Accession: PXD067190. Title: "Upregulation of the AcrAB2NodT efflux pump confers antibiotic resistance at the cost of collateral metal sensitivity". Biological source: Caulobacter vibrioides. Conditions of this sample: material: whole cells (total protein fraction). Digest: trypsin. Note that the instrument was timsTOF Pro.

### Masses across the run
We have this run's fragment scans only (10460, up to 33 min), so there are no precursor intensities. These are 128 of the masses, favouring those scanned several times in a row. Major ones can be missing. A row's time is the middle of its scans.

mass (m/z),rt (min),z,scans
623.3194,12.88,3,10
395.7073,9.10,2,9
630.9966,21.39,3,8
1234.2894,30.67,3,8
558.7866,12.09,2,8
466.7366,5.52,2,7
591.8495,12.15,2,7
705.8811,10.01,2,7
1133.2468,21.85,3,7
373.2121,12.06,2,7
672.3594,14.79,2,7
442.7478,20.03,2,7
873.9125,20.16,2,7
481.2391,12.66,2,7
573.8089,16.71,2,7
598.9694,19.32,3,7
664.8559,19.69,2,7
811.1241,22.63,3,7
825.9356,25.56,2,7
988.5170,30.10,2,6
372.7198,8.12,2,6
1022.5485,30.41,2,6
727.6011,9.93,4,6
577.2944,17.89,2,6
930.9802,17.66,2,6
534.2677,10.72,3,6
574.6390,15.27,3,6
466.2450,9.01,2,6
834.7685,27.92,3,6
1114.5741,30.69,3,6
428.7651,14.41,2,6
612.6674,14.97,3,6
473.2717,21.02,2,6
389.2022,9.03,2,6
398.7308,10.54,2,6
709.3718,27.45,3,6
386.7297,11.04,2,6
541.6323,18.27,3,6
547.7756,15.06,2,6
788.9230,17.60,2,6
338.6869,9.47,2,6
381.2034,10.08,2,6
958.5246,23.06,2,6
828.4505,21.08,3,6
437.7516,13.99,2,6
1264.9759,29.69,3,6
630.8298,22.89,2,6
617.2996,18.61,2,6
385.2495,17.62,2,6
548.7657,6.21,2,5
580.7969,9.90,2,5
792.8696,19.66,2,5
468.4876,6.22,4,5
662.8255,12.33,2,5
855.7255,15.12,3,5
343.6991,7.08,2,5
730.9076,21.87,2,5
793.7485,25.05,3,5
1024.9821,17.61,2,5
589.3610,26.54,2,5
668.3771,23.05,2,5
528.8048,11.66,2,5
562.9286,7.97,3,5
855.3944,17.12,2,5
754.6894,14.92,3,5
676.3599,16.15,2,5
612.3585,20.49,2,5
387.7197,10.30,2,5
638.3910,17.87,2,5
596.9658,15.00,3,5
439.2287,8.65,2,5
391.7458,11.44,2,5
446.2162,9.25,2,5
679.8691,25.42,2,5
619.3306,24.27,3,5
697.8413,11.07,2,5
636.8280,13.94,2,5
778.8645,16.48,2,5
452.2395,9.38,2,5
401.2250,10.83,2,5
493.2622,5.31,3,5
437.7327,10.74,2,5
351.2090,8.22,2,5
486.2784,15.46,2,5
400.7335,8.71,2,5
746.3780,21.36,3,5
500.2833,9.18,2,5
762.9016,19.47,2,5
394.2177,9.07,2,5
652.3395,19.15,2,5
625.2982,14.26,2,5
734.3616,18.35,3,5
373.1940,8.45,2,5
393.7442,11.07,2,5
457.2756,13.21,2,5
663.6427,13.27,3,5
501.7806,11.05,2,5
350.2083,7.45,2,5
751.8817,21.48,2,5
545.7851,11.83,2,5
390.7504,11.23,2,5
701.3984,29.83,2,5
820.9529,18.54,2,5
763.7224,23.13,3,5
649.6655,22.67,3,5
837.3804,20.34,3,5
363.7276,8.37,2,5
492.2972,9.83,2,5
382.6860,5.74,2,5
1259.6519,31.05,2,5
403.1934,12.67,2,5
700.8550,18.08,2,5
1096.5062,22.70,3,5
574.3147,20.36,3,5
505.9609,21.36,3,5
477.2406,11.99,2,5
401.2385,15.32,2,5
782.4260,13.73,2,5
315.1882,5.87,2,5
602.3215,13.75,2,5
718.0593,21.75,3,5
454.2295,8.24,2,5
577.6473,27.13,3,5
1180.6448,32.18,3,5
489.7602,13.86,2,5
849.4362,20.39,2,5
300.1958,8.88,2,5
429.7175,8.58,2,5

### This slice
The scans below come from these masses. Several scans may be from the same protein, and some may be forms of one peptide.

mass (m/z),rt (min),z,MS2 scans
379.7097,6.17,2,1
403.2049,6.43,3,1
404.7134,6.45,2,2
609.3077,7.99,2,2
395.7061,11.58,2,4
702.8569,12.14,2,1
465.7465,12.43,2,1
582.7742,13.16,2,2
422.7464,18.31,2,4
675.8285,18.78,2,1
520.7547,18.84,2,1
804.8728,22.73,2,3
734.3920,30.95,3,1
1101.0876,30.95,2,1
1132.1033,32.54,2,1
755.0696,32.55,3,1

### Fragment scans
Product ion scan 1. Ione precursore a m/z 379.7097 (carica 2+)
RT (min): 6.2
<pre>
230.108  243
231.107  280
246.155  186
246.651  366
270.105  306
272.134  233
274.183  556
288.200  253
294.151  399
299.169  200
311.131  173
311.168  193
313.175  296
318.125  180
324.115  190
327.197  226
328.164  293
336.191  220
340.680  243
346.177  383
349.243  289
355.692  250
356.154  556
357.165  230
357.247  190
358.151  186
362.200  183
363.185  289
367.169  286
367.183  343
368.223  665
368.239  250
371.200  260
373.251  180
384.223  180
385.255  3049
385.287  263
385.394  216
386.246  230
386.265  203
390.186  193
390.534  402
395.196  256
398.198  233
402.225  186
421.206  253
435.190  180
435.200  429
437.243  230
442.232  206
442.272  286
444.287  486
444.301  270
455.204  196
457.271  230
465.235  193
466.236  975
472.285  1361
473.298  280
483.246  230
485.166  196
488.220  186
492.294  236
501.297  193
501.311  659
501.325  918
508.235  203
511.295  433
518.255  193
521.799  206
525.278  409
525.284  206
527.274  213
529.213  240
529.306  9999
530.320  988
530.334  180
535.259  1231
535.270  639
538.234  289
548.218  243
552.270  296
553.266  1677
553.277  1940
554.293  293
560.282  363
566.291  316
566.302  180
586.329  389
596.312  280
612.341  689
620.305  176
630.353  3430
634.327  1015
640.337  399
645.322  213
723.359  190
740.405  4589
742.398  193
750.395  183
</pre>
Top hit: QTGSPIR
Confidence: 0.98
Next best: nothing close
Source protein: Large ribosomal subunit protein uL30 (rpmD, Q9A8T5)
Interpreted peaks: 288.200 = y2, 385.255 = y3, 472.285 = y4, 529.306 = y5, 630.353 = y6, 368.223 = y3-NH3, 511.295 = y5-H2O, 612.341 = y6-H2O, 270.105 = b3-NH3, 356.154 = b4-H2O, 566.291 = b6-H2O, 371.200 = p-NH3++

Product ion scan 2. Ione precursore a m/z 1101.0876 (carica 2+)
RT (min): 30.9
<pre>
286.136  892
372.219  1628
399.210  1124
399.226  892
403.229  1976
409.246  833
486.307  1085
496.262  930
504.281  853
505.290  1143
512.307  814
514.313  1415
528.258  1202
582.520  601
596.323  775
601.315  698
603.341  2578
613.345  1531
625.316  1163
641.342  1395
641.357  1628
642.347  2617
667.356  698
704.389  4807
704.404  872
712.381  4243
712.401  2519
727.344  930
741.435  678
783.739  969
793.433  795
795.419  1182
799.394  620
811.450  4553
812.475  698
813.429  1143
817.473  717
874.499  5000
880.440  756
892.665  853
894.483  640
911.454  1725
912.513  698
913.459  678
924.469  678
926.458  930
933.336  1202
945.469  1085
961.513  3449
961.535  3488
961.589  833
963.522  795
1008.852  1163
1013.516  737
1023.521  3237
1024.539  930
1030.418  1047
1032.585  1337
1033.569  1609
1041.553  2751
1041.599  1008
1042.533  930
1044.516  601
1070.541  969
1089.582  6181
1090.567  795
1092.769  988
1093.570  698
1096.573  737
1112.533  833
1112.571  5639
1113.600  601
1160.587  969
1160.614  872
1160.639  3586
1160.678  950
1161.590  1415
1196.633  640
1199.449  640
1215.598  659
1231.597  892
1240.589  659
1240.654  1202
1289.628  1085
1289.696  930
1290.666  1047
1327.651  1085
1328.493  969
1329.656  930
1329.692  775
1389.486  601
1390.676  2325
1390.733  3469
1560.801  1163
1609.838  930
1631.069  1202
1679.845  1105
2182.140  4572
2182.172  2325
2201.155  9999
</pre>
Top hit: LDAVLEAVTEAGASGLTVTEVR
Confidence: 0.99
Next best: nothing close
Source protein: Nitrogen regulatory protein P-II (CA606_12310, A0A290MLU8)
Interpreted peaks: 403.229 = y3, 504.281 = y4, 603.341 = y5, 704.389 = y6, 817.473 = y7, 874.499 = y8, 961.535 = y9, 1032.585 = y10, 1089.582 = y11, 1160.639 = y12, 1390.733 = y14, 1560.801 = y16, 399.226 = b4, 512.307 = b5, 641.357 = b6, 712.381 = b7, 811.450 = b8, 912.513 = b9, 1041.553 = b10, 1112.571 = b11, 1240.654 = b13, 1327.651 = b14, 793.433 = b8-H2O, 894.483 = b9-H2O, 1023.521 = b10-H2O, 2201.155 = p

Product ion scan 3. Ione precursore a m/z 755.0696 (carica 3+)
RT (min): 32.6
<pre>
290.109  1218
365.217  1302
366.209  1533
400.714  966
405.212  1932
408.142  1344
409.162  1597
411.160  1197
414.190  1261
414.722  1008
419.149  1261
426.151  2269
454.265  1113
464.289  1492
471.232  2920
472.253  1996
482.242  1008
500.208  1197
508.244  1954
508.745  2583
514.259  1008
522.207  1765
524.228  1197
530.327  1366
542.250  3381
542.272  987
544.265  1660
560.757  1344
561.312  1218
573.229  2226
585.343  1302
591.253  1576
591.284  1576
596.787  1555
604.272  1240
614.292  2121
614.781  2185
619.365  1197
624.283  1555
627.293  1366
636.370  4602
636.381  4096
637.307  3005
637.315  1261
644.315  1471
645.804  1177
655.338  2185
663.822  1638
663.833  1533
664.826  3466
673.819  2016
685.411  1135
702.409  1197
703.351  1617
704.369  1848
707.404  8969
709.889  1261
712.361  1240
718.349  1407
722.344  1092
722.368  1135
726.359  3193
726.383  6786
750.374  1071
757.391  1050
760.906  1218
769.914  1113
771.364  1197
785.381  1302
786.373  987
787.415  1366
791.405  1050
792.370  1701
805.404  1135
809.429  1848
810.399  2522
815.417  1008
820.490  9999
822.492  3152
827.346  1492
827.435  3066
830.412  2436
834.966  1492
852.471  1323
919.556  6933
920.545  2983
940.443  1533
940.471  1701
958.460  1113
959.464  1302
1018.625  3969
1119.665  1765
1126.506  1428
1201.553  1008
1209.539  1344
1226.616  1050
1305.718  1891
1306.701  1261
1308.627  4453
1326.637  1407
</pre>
Top hit: QADGAVLATMGETVVLATAVFAK
Confidence: 0.98
Next best: nothing close
Source protein: Polyribonucleotide nucleotidyltransferase (pnp, Q9AC32)
Interpreted peaks: 365.217 = y3, 464.289 = y4, 636.370 = y6, 707.404 = y7, 820.490 = y8, 919.556 = y9, 1018.625 = y10, 1119.665 = y11, 1305.718 = y13, 542.250 = b6, 655.338 = b7, 726.383 = b8, 827.435 = b9, 958.460 = b10, 709.889 = y14-H2O++, 760.906 = y15-NH3++, 852.471 = y17-H2O++, 810.399 = b9-NH3, 940.443 = b10-H2O, 1126.506 = b12-H2O, 1326.637 = b14-H2O, 514.259 = a6, 959.464 = b10 iso1

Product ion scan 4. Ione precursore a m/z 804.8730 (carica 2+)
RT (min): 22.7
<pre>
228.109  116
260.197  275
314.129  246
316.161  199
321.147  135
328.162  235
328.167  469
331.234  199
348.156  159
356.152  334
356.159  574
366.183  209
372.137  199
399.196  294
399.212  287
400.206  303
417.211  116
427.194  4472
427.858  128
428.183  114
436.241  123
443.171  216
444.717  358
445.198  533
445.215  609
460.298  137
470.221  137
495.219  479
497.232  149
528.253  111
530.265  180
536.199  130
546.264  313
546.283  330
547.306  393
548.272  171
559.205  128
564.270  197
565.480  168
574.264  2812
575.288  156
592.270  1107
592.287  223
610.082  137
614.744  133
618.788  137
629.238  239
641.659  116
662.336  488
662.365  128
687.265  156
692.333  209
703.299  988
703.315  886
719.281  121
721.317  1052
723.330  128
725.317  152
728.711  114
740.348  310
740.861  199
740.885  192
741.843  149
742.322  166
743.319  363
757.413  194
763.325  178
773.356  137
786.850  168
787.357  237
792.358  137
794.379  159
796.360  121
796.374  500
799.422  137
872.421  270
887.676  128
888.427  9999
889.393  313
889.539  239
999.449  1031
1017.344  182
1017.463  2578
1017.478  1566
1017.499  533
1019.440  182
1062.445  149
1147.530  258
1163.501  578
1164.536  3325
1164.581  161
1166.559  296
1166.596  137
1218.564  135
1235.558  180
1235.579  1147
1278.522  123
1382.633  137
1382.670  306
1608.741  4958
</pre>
Top hit: EPFAFEPEDTDAIK
Confidence: 0.99
Next best: nothing close
Source protein: Polyribonucleotide nucleotidyltransferase (pnp, Q9AC32)
Interpreted peaks: 260.197 = y2, 331.234 = y3, 547.306 = y5, 662.336 = y6, 888.427 = y8, 444.717 = y8++, 1017.478 = y9, 1164.536 = y10, 1235.579 = y11, 1382.633 = y12, 740.348 = y13++, 445.215 = b4, 592.270 = b5, 721.317 = b6, 1062.445 = b9, 1163.501 = b10, 1278.522 = b11, 773.356 = y7-H2O, 999.449 = y9-H2O, 1147.530 = y10-NH3, 1218.564 = y11-NH3, 356.159 = b3-H2O, 427.194 = b4-H2O, 574.264 = b5-H2O, 703.315 = b6-H2O, 417.211 = a4, 796.360 = p-NH3++, 1608.741 = p, 348.156 = AFE internal, 366.183 = FAF internal, 629.238 = PEDTDA internal

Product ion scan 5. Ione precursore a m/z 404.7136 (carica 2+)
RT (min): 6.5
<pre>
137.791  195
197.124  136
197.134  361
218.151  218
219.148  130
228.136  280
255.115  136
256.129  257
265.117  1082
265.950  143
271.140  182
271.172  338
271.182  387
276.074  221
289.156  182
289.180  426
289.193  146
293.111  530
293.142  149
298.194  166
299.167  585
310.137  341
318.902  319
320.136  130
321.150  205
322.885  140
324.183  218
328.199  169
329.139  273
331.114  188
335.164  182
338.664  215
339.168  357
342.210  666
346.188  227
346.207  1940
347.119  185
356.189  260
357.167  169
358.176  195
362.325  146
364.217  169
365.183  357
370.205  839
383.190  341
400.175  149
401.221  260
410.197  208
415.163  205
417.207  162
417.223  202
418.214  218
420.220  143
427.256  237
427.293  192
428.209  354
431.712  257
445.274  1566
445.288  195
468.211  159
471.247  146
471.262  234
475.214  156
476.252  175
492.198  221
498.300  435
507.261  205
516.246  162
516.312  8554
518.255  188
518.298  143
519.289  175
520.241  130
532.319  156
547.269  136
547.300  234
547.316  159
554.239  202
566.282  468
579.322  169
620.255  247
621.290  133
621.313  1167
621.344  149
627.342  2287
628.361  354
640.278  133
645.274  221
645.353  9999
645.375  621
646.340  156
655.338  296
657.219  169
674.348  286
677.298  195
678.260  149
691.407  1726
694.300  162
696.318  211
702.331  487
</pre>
Top hit: YEAVGAAK
Confidence: 0.99
Next best: nothing close
Source protein: Polyribonucleotide nucleotidyltransferase (pnp, Q9AC32)
Interpreted peaks: 218.151 = y2, 346.207 = y4, 445.274 = y5, 516.312 = y6, 645.353 = y7, 293.111 = b2, 520.241 = b5, 328.199 = y4-H2O, 627.342 = y7-H2O, 265.117 = a2

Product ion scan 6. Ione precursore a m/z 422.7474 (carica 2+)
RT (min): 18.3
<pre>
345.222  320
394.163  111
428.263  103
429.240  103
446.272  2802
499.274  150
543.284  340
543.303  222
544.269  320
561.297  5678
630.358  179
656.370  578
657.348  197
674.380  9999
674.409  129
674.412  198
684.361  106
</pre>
Top hit: GILDTGLR
Confidence: 0.99
Next best: nothing close
Source protein: Polyribonucleotide nucleotidyltransferase (pnp, Q9AC32)
Interpreted peaks: 345.222 = y3, 446.272 = y4, 561.297 = y5, 674.380 = y6, 428.263 = y4-H2O, 429.240 = y4-NH3, 543.284 = y5-H2O, 544.269 = y5-NH3, 656.370 = y6-H2O, 657.348 = y6-NH3

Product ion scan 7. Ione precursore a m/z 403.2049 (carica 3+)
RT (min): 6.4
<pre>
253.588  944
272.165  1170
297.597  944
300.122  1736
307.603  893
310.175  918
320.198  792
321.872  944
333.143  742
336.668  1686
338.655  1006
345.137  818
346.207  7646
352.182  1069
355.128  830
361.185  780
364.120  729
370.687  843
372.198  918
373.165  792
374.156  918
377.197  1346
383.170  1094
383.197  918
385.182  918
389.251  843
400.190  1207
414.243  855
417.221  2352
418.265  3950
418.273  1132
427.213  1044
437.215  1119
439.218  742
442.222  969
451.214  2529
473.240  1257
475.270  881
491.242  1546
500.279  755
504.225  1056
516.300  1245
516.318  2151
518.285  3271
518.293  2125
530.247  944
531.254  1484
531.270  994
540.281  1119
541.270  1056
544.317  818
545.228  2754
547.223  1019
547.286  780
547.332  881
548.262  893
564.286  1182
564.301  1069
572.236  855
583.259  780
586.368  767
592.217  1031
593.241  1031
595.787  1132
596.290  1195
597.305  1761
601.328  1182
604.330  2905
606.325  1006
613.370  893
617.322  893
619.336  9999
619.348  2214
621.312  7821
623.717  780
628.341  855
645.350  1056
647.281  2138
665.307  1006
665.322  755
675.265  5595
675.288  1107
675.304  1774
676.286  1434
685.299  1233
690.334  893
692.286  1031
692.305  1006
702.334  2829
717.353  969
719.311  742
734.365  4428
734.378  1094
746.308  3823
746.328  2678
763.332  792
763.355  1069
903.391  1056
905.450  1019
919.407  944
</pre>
Against scan 5, this peptide measures about 399.18 Da heavier. The peaks in common include that scan's y4, y6 and y7. Moved by the same mass: scan 5's b2 to 692.305 (b5 here).
Top hit: QDRYEAVGAAK
Confidence: 0.99
Next best: nothing close
Source protein: Polyribonucleotide nucleotidyltransferase (pnp, Q9AC32)
Interpreted peaks: 346.207 = y4, 516.318 = y6, 645.350 = y7, 540.281 = y10++, 400.190 = b3, 692.305 = b5, 763.332 = b6, 531.254 = b10++, 272.165 = y3-NH3, 628.341 = y7-NH3, 531.270 = y10-H2O++, 383.170 = b3-NH3, 675.265 = b5-NH3, 746.308 = b6-NH3, 373.165 = b6-H2O++, 451.214 = b8-H2O++, 372.198 = a3

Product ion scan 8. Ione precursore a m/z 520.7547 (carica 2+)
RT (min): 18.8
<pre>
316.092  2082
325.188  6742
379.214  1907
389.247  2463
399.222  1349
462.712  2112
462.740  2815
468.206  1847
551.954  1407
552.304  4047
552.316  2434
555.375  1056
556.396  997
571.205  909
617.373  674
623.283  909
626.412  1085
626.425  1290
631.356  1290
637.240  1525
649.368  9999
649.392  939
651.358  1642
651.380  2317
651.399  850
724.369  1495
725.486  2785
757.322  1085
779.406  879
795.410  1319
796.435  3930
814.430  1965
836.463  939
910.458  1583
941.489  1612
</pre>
Top hit: EDFPYTIR
Confidence: 0.99
Next best: nothing close
Source protein: Polyribonucleotide nucleotidyltransferase (pnp, Q9AC32)
Interpreted peaks: 389.247 = y3, 552.316 = y4, 649.368 = y5, 325.188 = y5++, 796.435 = y6, 631.356 = y5-H2O, 779.406 = y6-NH3

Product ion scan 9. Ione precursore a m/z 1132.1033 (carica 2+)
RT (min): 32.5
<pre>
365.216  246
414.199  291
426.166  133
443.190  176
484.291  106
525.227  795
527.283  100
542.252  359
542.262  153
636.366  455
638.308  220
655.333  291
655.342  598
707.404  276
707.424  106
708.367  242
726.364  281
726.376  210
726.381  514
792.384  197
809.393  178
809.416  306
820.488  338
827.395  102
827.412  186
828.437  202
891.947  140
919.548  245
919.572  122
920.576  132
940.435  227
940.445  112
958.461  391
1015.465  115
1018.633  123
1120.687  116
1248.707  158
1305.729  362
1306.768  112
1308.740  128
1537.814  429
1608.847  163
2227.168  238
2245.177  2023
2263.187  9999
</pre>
Same neutral mass as scan 3, in a different charge state and at about the same time. Recurring here: scan 3's b10, y3, y6, y7, y8, y9, y10 and y13.
Top hit: QADGAVLATMGETVVLATAVFAK
Confidence: 0.99
Next best: nothing close
Source protein: Polyribonucleotide nucleotidyltransferase (pnp, Q9AC32)
Interpreted peaks: 365.216 = y3, 636.366 = y6, 707.404 = y7, 820.488 = y8, 919.572 = y9, 1018.633 = y10, 1248.707 = y12, 1305.729 = y13, 1537.814 = y15, 1608.847 = y16, 443.190 = b5, 542.252 = b6, 655.342 = b7, 726.376 = b8, 827.412 = b9, 958.461 = b10, 1015.465 = b11, 426.166 = b5-NH3, 525.227 = b6-NH3, 638.308 = b7-NH3, 708.367 = b8-H2O, 809.416 = b9-H2O, 940.445 = b10-H2O, 2263.187 = p, 920.576 = y9 iso1

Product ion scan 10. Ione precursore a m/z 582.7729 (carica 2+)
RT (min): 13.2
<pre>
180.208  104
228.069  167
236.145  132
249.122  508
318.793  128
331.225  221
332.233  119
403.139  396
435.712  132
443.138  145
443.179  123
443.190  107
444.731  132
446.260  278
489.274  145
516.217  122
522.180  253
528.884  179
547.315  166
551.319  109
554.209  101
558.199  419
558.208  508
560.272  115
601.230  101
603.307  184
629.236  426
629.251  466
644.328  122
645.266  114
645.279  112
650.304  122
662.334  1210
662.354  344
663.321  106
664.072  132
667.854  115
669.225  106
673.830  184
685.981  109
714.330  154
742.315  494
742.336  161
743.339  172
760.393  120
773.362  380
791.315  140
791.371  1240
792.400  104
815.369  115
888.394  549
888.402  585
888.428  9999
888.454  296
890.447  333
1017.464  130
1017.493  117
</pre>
Relative to scan 4, the neutral mass is about 444.20 Da lighter. The peaks in common include scan 4's y5, y6, y8 and y9. Shifted by that mass: that scan's y11 to 791.371 (y7 here).
Top hit: FEPEDTDAIK
Confidence: 0.99
Next best: nothing close
Source protein: Polyribonucleotide nucleotidyltransferase (pnp, Q9AC32)
Interpreted peaks: 446.260 = y4, 547.315 = y5, 662.334 = y6, 791.371 = y7, 888.428 = y8, 1017.464 = y9, 644.328 = y6-H2O, 773.362 = y7-H2O, 435.712 = y8-H2O++, 249.122 = a2, 443.179 = PEDT internal, 558.199 = PEDTD internal, 629.236 = PEDTDA internal

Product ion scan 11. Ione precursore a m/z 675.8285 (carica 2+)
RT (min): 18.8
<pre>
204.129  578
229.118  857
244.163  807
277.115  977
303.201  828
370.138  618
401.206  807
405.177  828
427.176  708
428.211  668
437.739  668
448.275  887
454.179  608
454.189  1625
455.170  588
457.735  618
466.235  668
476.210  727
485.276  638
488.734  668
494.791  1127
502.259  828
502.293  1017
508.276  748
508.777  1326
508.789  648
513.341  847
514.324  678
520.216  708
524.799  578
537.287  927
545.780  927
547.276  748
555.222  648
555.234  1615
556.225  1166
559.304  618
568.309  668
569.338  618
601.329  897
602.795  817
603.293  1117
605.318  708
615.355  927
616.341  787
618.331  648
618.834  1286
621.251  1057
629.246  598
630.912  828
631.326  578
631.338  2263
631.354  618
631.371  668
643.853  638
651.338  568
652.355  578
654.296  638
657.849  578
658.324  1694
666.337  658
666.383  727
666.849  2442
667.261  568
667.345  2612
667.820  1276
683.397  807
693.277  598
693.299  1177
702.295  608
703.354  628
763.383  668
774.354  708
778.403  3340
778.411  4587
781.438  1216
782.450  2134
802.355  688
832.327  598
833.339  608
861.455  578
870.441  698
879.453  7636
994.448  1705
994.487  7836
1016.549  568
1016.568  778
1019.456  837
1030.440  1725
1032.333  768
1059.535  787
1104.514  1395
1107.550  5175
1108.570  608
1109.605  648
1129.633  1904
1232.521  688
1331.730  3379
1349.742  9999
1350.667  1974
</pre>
Top hit: ENLDTFEQAVGK
Confidence: 0.99
Next best: nothing close
Source protein: Lrp/AsnC family transcriptional regulator (CA606_17995, A0A290N063)
Interpreted peaks: 303.201 = y3, 502.293 = y5, 631.338 = y6, 778.411 = y7, 879.453 = y8, 994.487 = y9, 1107.550 = y10, 485.276 = y5-NH3, 861.455 = y8-H2O, 488.734 = y9-H2O++, 545.780 = y10-NH3++, 602.795 = y11-NH3++, 454.189 = b4-H2O, 455.170 = b4-NH3, 555.234 = b5-H2O, 556.225 = b5-NH3, 702.295 = b6-H2O, 832.327 = b7-NH3, 1030.440 = b9-H2O, 405.177 = FEQ internal, 428.211 = EQAV internal, 476.210 = FEQA internal, 603.293 = y11-NH3++ iso1

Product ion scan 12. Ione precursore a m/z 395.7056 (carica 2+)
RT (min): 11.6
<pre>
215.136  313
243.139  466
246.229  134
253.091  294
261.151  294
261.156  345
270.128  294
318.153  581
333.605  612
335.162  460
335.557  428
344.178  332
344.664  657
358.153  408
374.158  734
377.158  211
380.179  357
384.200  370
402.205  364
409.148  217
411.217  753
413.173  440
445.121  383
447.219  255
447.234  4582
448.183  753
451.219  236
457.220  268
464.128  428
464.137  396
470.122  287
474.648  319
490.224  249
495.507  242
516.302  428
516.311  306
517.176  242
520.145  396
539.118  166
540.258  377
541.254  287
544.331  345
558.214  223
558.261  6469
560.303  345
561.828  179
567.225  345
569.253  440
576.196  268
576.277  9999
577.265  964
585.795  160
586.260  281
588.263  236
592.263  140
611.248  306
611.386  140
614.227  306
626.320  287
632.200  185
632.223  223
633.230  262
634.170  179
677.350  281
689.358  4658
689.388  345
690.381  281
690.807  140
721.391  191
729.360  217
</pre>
Top hit: TIEWGGK
Confidence: 0.90
Next best: nothing close
Source protein: Polyribonucleotide nucleotidyltransferase (pnp, Q9AC32)
Interpreted peaks: 261.156 = y3, 447.234 = y4, 576.277 = y5, 689.358 = y6, 215.136 = b2, 344.178 = b3, 558.261 = y5-H2O

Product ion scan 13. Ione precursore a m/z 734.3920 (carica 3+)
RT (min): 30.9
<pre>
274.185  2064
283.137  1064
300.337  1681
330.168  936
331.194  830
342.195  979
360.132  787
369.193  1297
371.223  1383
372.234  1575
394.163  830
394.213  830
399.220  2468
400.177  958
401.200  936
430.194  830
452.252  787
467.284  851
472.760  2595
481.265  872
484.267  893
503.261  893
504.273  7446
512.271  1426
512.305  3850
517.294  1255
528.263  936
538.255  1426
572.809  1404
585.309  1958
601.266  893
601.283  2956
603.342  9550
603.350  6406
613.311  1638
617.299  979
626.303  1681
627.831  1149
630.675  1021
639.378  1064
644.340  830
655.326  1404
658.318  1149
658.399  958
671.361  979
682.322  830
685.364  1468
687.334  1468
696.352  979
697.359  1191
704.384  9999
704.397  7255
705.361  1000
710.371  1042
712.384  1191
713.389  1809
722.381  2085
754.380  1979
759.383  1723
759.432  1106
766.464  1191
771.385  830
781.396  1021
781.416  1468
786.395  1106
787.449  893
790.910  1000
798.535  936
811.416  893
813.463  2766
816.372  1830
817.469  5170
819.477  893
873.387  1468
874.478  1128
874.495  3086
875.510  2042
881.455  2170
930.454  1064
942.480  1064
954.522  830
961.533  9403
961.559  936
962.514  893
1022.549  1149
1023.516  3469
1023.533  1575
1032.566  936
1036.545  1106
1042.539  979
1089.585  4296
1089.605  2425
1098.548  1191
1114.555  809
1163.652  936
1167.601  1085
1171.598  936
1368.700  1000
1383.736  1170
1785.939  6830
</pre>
The same neutral mass as scan 2, in a different charge state and at about the same time. Shared peaks include scan 2's y4, y5, y6, y7, y8, y9, y10 and y11.
Top hit: LDAVLEAVTEAGASGLTVTEVR
Confidence: 0.99
Next best: nothing close
Source protein: Nitrogen regulatory protein P-II (CA606_12310, A0A290MLU8)
Interpreted peaks: 274.185 = y2, 504.273 = y4, 603.350 = y5, 704.397 = y6, 817.469 = y7, 874.495 = y8, 961.533 = y9, 481.265 = y9++, 1032.566 = y10, 1089.585 = y11, 399.220 = b4, 512.305 = b5, 712.384 = b7, 472.760 = y9-NH3++, 687.334 = y14-NH3++, 1785.939 = y18-NH3, 1023.533 = b10-H2O, 401.200 = EAVT internal

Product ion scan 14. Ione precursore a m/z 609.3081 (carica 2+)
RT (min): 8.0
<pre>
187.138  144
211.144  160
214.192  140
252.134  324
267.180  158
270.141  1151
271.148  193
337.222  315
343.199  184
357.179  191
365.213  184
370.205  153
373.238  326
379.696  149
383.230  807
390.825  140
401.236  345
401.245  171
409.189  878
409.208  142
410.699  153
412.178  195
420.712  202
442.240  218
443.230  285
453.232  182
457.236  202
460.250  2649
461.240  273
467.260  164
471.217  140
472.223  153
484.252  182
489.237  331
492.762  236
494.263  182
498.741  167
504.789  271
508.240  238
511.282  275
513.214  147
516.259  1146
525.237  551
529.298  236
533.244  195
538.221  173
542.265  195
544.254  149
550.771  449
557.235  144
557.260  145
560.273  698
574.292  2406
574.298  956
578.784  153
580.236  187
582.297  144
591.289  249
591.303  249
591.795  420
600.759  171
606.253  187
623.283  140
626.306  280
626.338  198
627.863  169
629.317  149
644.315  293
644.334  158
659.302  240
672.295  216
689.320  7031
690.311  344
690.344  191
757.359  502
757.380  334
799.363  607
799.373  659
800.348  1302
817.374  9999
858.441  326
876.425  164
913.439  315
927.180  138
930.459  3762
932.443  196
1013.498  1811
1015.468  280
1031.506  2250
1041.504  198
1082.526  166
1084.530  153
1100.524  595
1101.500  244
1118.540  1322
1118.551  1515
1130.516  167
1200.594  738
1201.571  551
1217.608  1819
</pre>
Top hit: VSTLQDNPSTR
Confidence: 0.99
Next best: nothing close
Source protein: Large ribosomal subunit protein uL30 (rpmD, Q9A8T5)
Interpreted peaks: 460.250 = y4, 574.292 = y5, 689.320 = y6, 817.374 = y7, 409.189 = y7++, 930.459 = y8, 1031.506 = y9, 516.259 = y9++, 1118.540 = y10, 401.236 = b4, 529.298 = b5, 644.334 = b6, 442.240 = y4-H2O, 443.230 = y4-NH3, 557.260 = y5-NH3, 672.295 = y6-NH3, 799.373 = y7-H2O, 800.348 = y7-NH3, 913.439 = y8-NH3, 1013.498 = y9-H2O, 1100.524 = y10-H2O, 1101.500 = y10-NH3, 550.771 = y10-H2O++, 270.141 = b3-H2O, 383.230 = b4-H2O, 511.282 = b5-H2O, 626.306 = b6-H2O, 1217.608 = p, 343.199 = TLQ internal, 471.217 = LQDN internal

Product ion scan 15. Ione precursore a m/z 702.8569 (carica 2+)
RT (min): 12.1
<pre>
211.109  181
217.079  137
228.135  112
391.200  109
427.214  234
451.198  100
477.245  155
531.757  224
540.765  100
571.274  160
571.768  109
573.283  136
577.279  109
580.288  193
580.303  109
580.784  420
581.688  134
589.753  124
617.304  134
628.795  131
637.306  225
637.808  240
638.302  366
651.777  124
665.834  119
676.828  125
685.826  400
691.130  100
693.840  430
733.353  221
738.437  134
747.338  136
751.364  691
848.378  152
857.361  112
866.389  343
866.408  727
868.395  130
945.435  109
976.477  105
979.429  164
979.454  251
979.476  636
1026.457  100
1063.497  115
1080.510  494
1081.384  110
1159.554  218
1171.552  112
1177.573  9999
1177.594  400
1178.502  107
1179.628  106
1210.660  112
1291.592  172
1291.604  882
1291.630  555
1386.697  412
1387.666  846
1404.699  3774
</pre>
Top hit: LNPTLDEMKESK
Confidence: 0.99
Next best: nothing close
Source protein: Polyribonucleotide nucleotidyltransferase (pnp, Q9AC32)
Interpreted peaks: 751.364 = y6, 866.389 = y7, 979.476 = y8, 1080.510 = y9, 540.765 = y9++, 1177.573 = y10, 1291.630 = y11, 228.135 = b2, 1171.552 = b10, 733.353 = y6-H2O, 848.378 = y7-H2O, 1063.497 = y9-NH3, 531.757 = y9-H2O++, 1159.554 = y10-H2O, 580.288 = y10-H2O++, 580.784 = y10-NH3++, 637.306 = y11-H2O++, 211.109 = b2-NH3, 577.279 = b10-H2O++, 1404.699 = p, 217.079 = ES internal, 637.808 = y11-H2O++ iso1

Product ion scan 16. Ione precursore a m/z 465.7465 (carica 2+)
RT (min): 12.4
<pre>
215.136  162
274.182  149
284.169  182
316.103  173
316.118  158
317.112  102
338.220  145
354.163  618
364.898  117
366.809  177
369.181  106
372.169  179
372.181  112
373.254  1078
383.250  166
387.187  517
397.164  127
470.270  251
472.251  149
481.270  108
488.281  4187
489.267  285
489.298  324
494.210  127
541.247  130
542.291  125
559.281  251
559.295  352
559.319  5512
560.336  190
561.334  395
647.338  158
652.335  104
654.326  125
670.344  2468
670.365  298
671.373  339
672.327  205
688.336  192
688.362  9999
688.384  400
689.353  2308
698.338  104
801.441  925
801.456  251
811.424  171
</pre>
Top hit: ELEADVVR
Confidence: 0.99
Next best: nothing close
Source protein: Polyribonucleotide nucleotidyltransferase (pnp, Q9AC32)
Interpreted peaks: 373.254 = y3, 488.281 = y4, 559.319 = y5, 688.362 = y6, 801.441 = y7, 372.181 = b3, 470.270 = y4-H2O, 542.291 = y5-NH3, 670.344 = y6-H2O, 354.163 = b3-H2O, 215.136 = a2

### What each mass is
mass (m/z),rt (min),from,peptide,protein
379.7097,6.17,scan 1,QTGSPIR,rpmD
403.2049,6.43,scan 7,QDRYEAVGAAK,pnp
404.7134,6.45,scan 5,YEAVGAAK,pnp
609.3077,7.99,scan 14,VSTLQDNPSTR,rpmD
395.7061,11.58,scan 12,TIEWGGK,pnp
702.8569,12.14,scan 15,LNPTLDEMKESK,pnp
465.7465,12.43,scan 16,ELEADVVR,pnp
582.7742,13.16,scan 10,FEPEDTDAIK,pnp
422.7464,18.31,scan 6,GILDTGLR,pnp
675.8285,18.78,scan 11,ENLDTFEQAVGK,Lrp/AsnC family transcriptional regulator (A0A290N063)
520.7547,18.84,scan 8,EDFPYTIR,pnp
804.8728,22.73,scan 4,EPFAFEPEDTDAIK,pnp
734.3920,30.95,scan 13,LDAVLEAVTEAGASGLTVTEVR,Nitrogen regulatory protein P-II (A0A290MLU8)
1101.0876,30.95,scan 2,LDAVLEAVTEAGASGLTVTEVR,Nitrogen regulatory protein P-II (A0A290MLU8)
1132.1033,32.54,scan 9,QADGAVLATMGETVVLATAVFAK,pnp
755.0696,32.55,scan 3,QADGAVLATMGETVVLATAVFAK,pnp

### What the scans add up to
- Scans 1 and 14: 2 peptides of Large ribosomal subunit protein uL30 (rpmD, Q9A8T5). These scans cover residues 11-17 and 37-47 of its 61 residues.
- Scans 3, 4, 5, 6, 7, 8, 9, 10, 12, 15 and 16: 10 peptides of Polyribonucleotide nucleotidyltransferase (pnp, Q9AC32). These scans cover residues 8-14, 26-48, 163-174, 229-242, 263-273, 301-308, 310-317 and 421-428 of its 712 residues.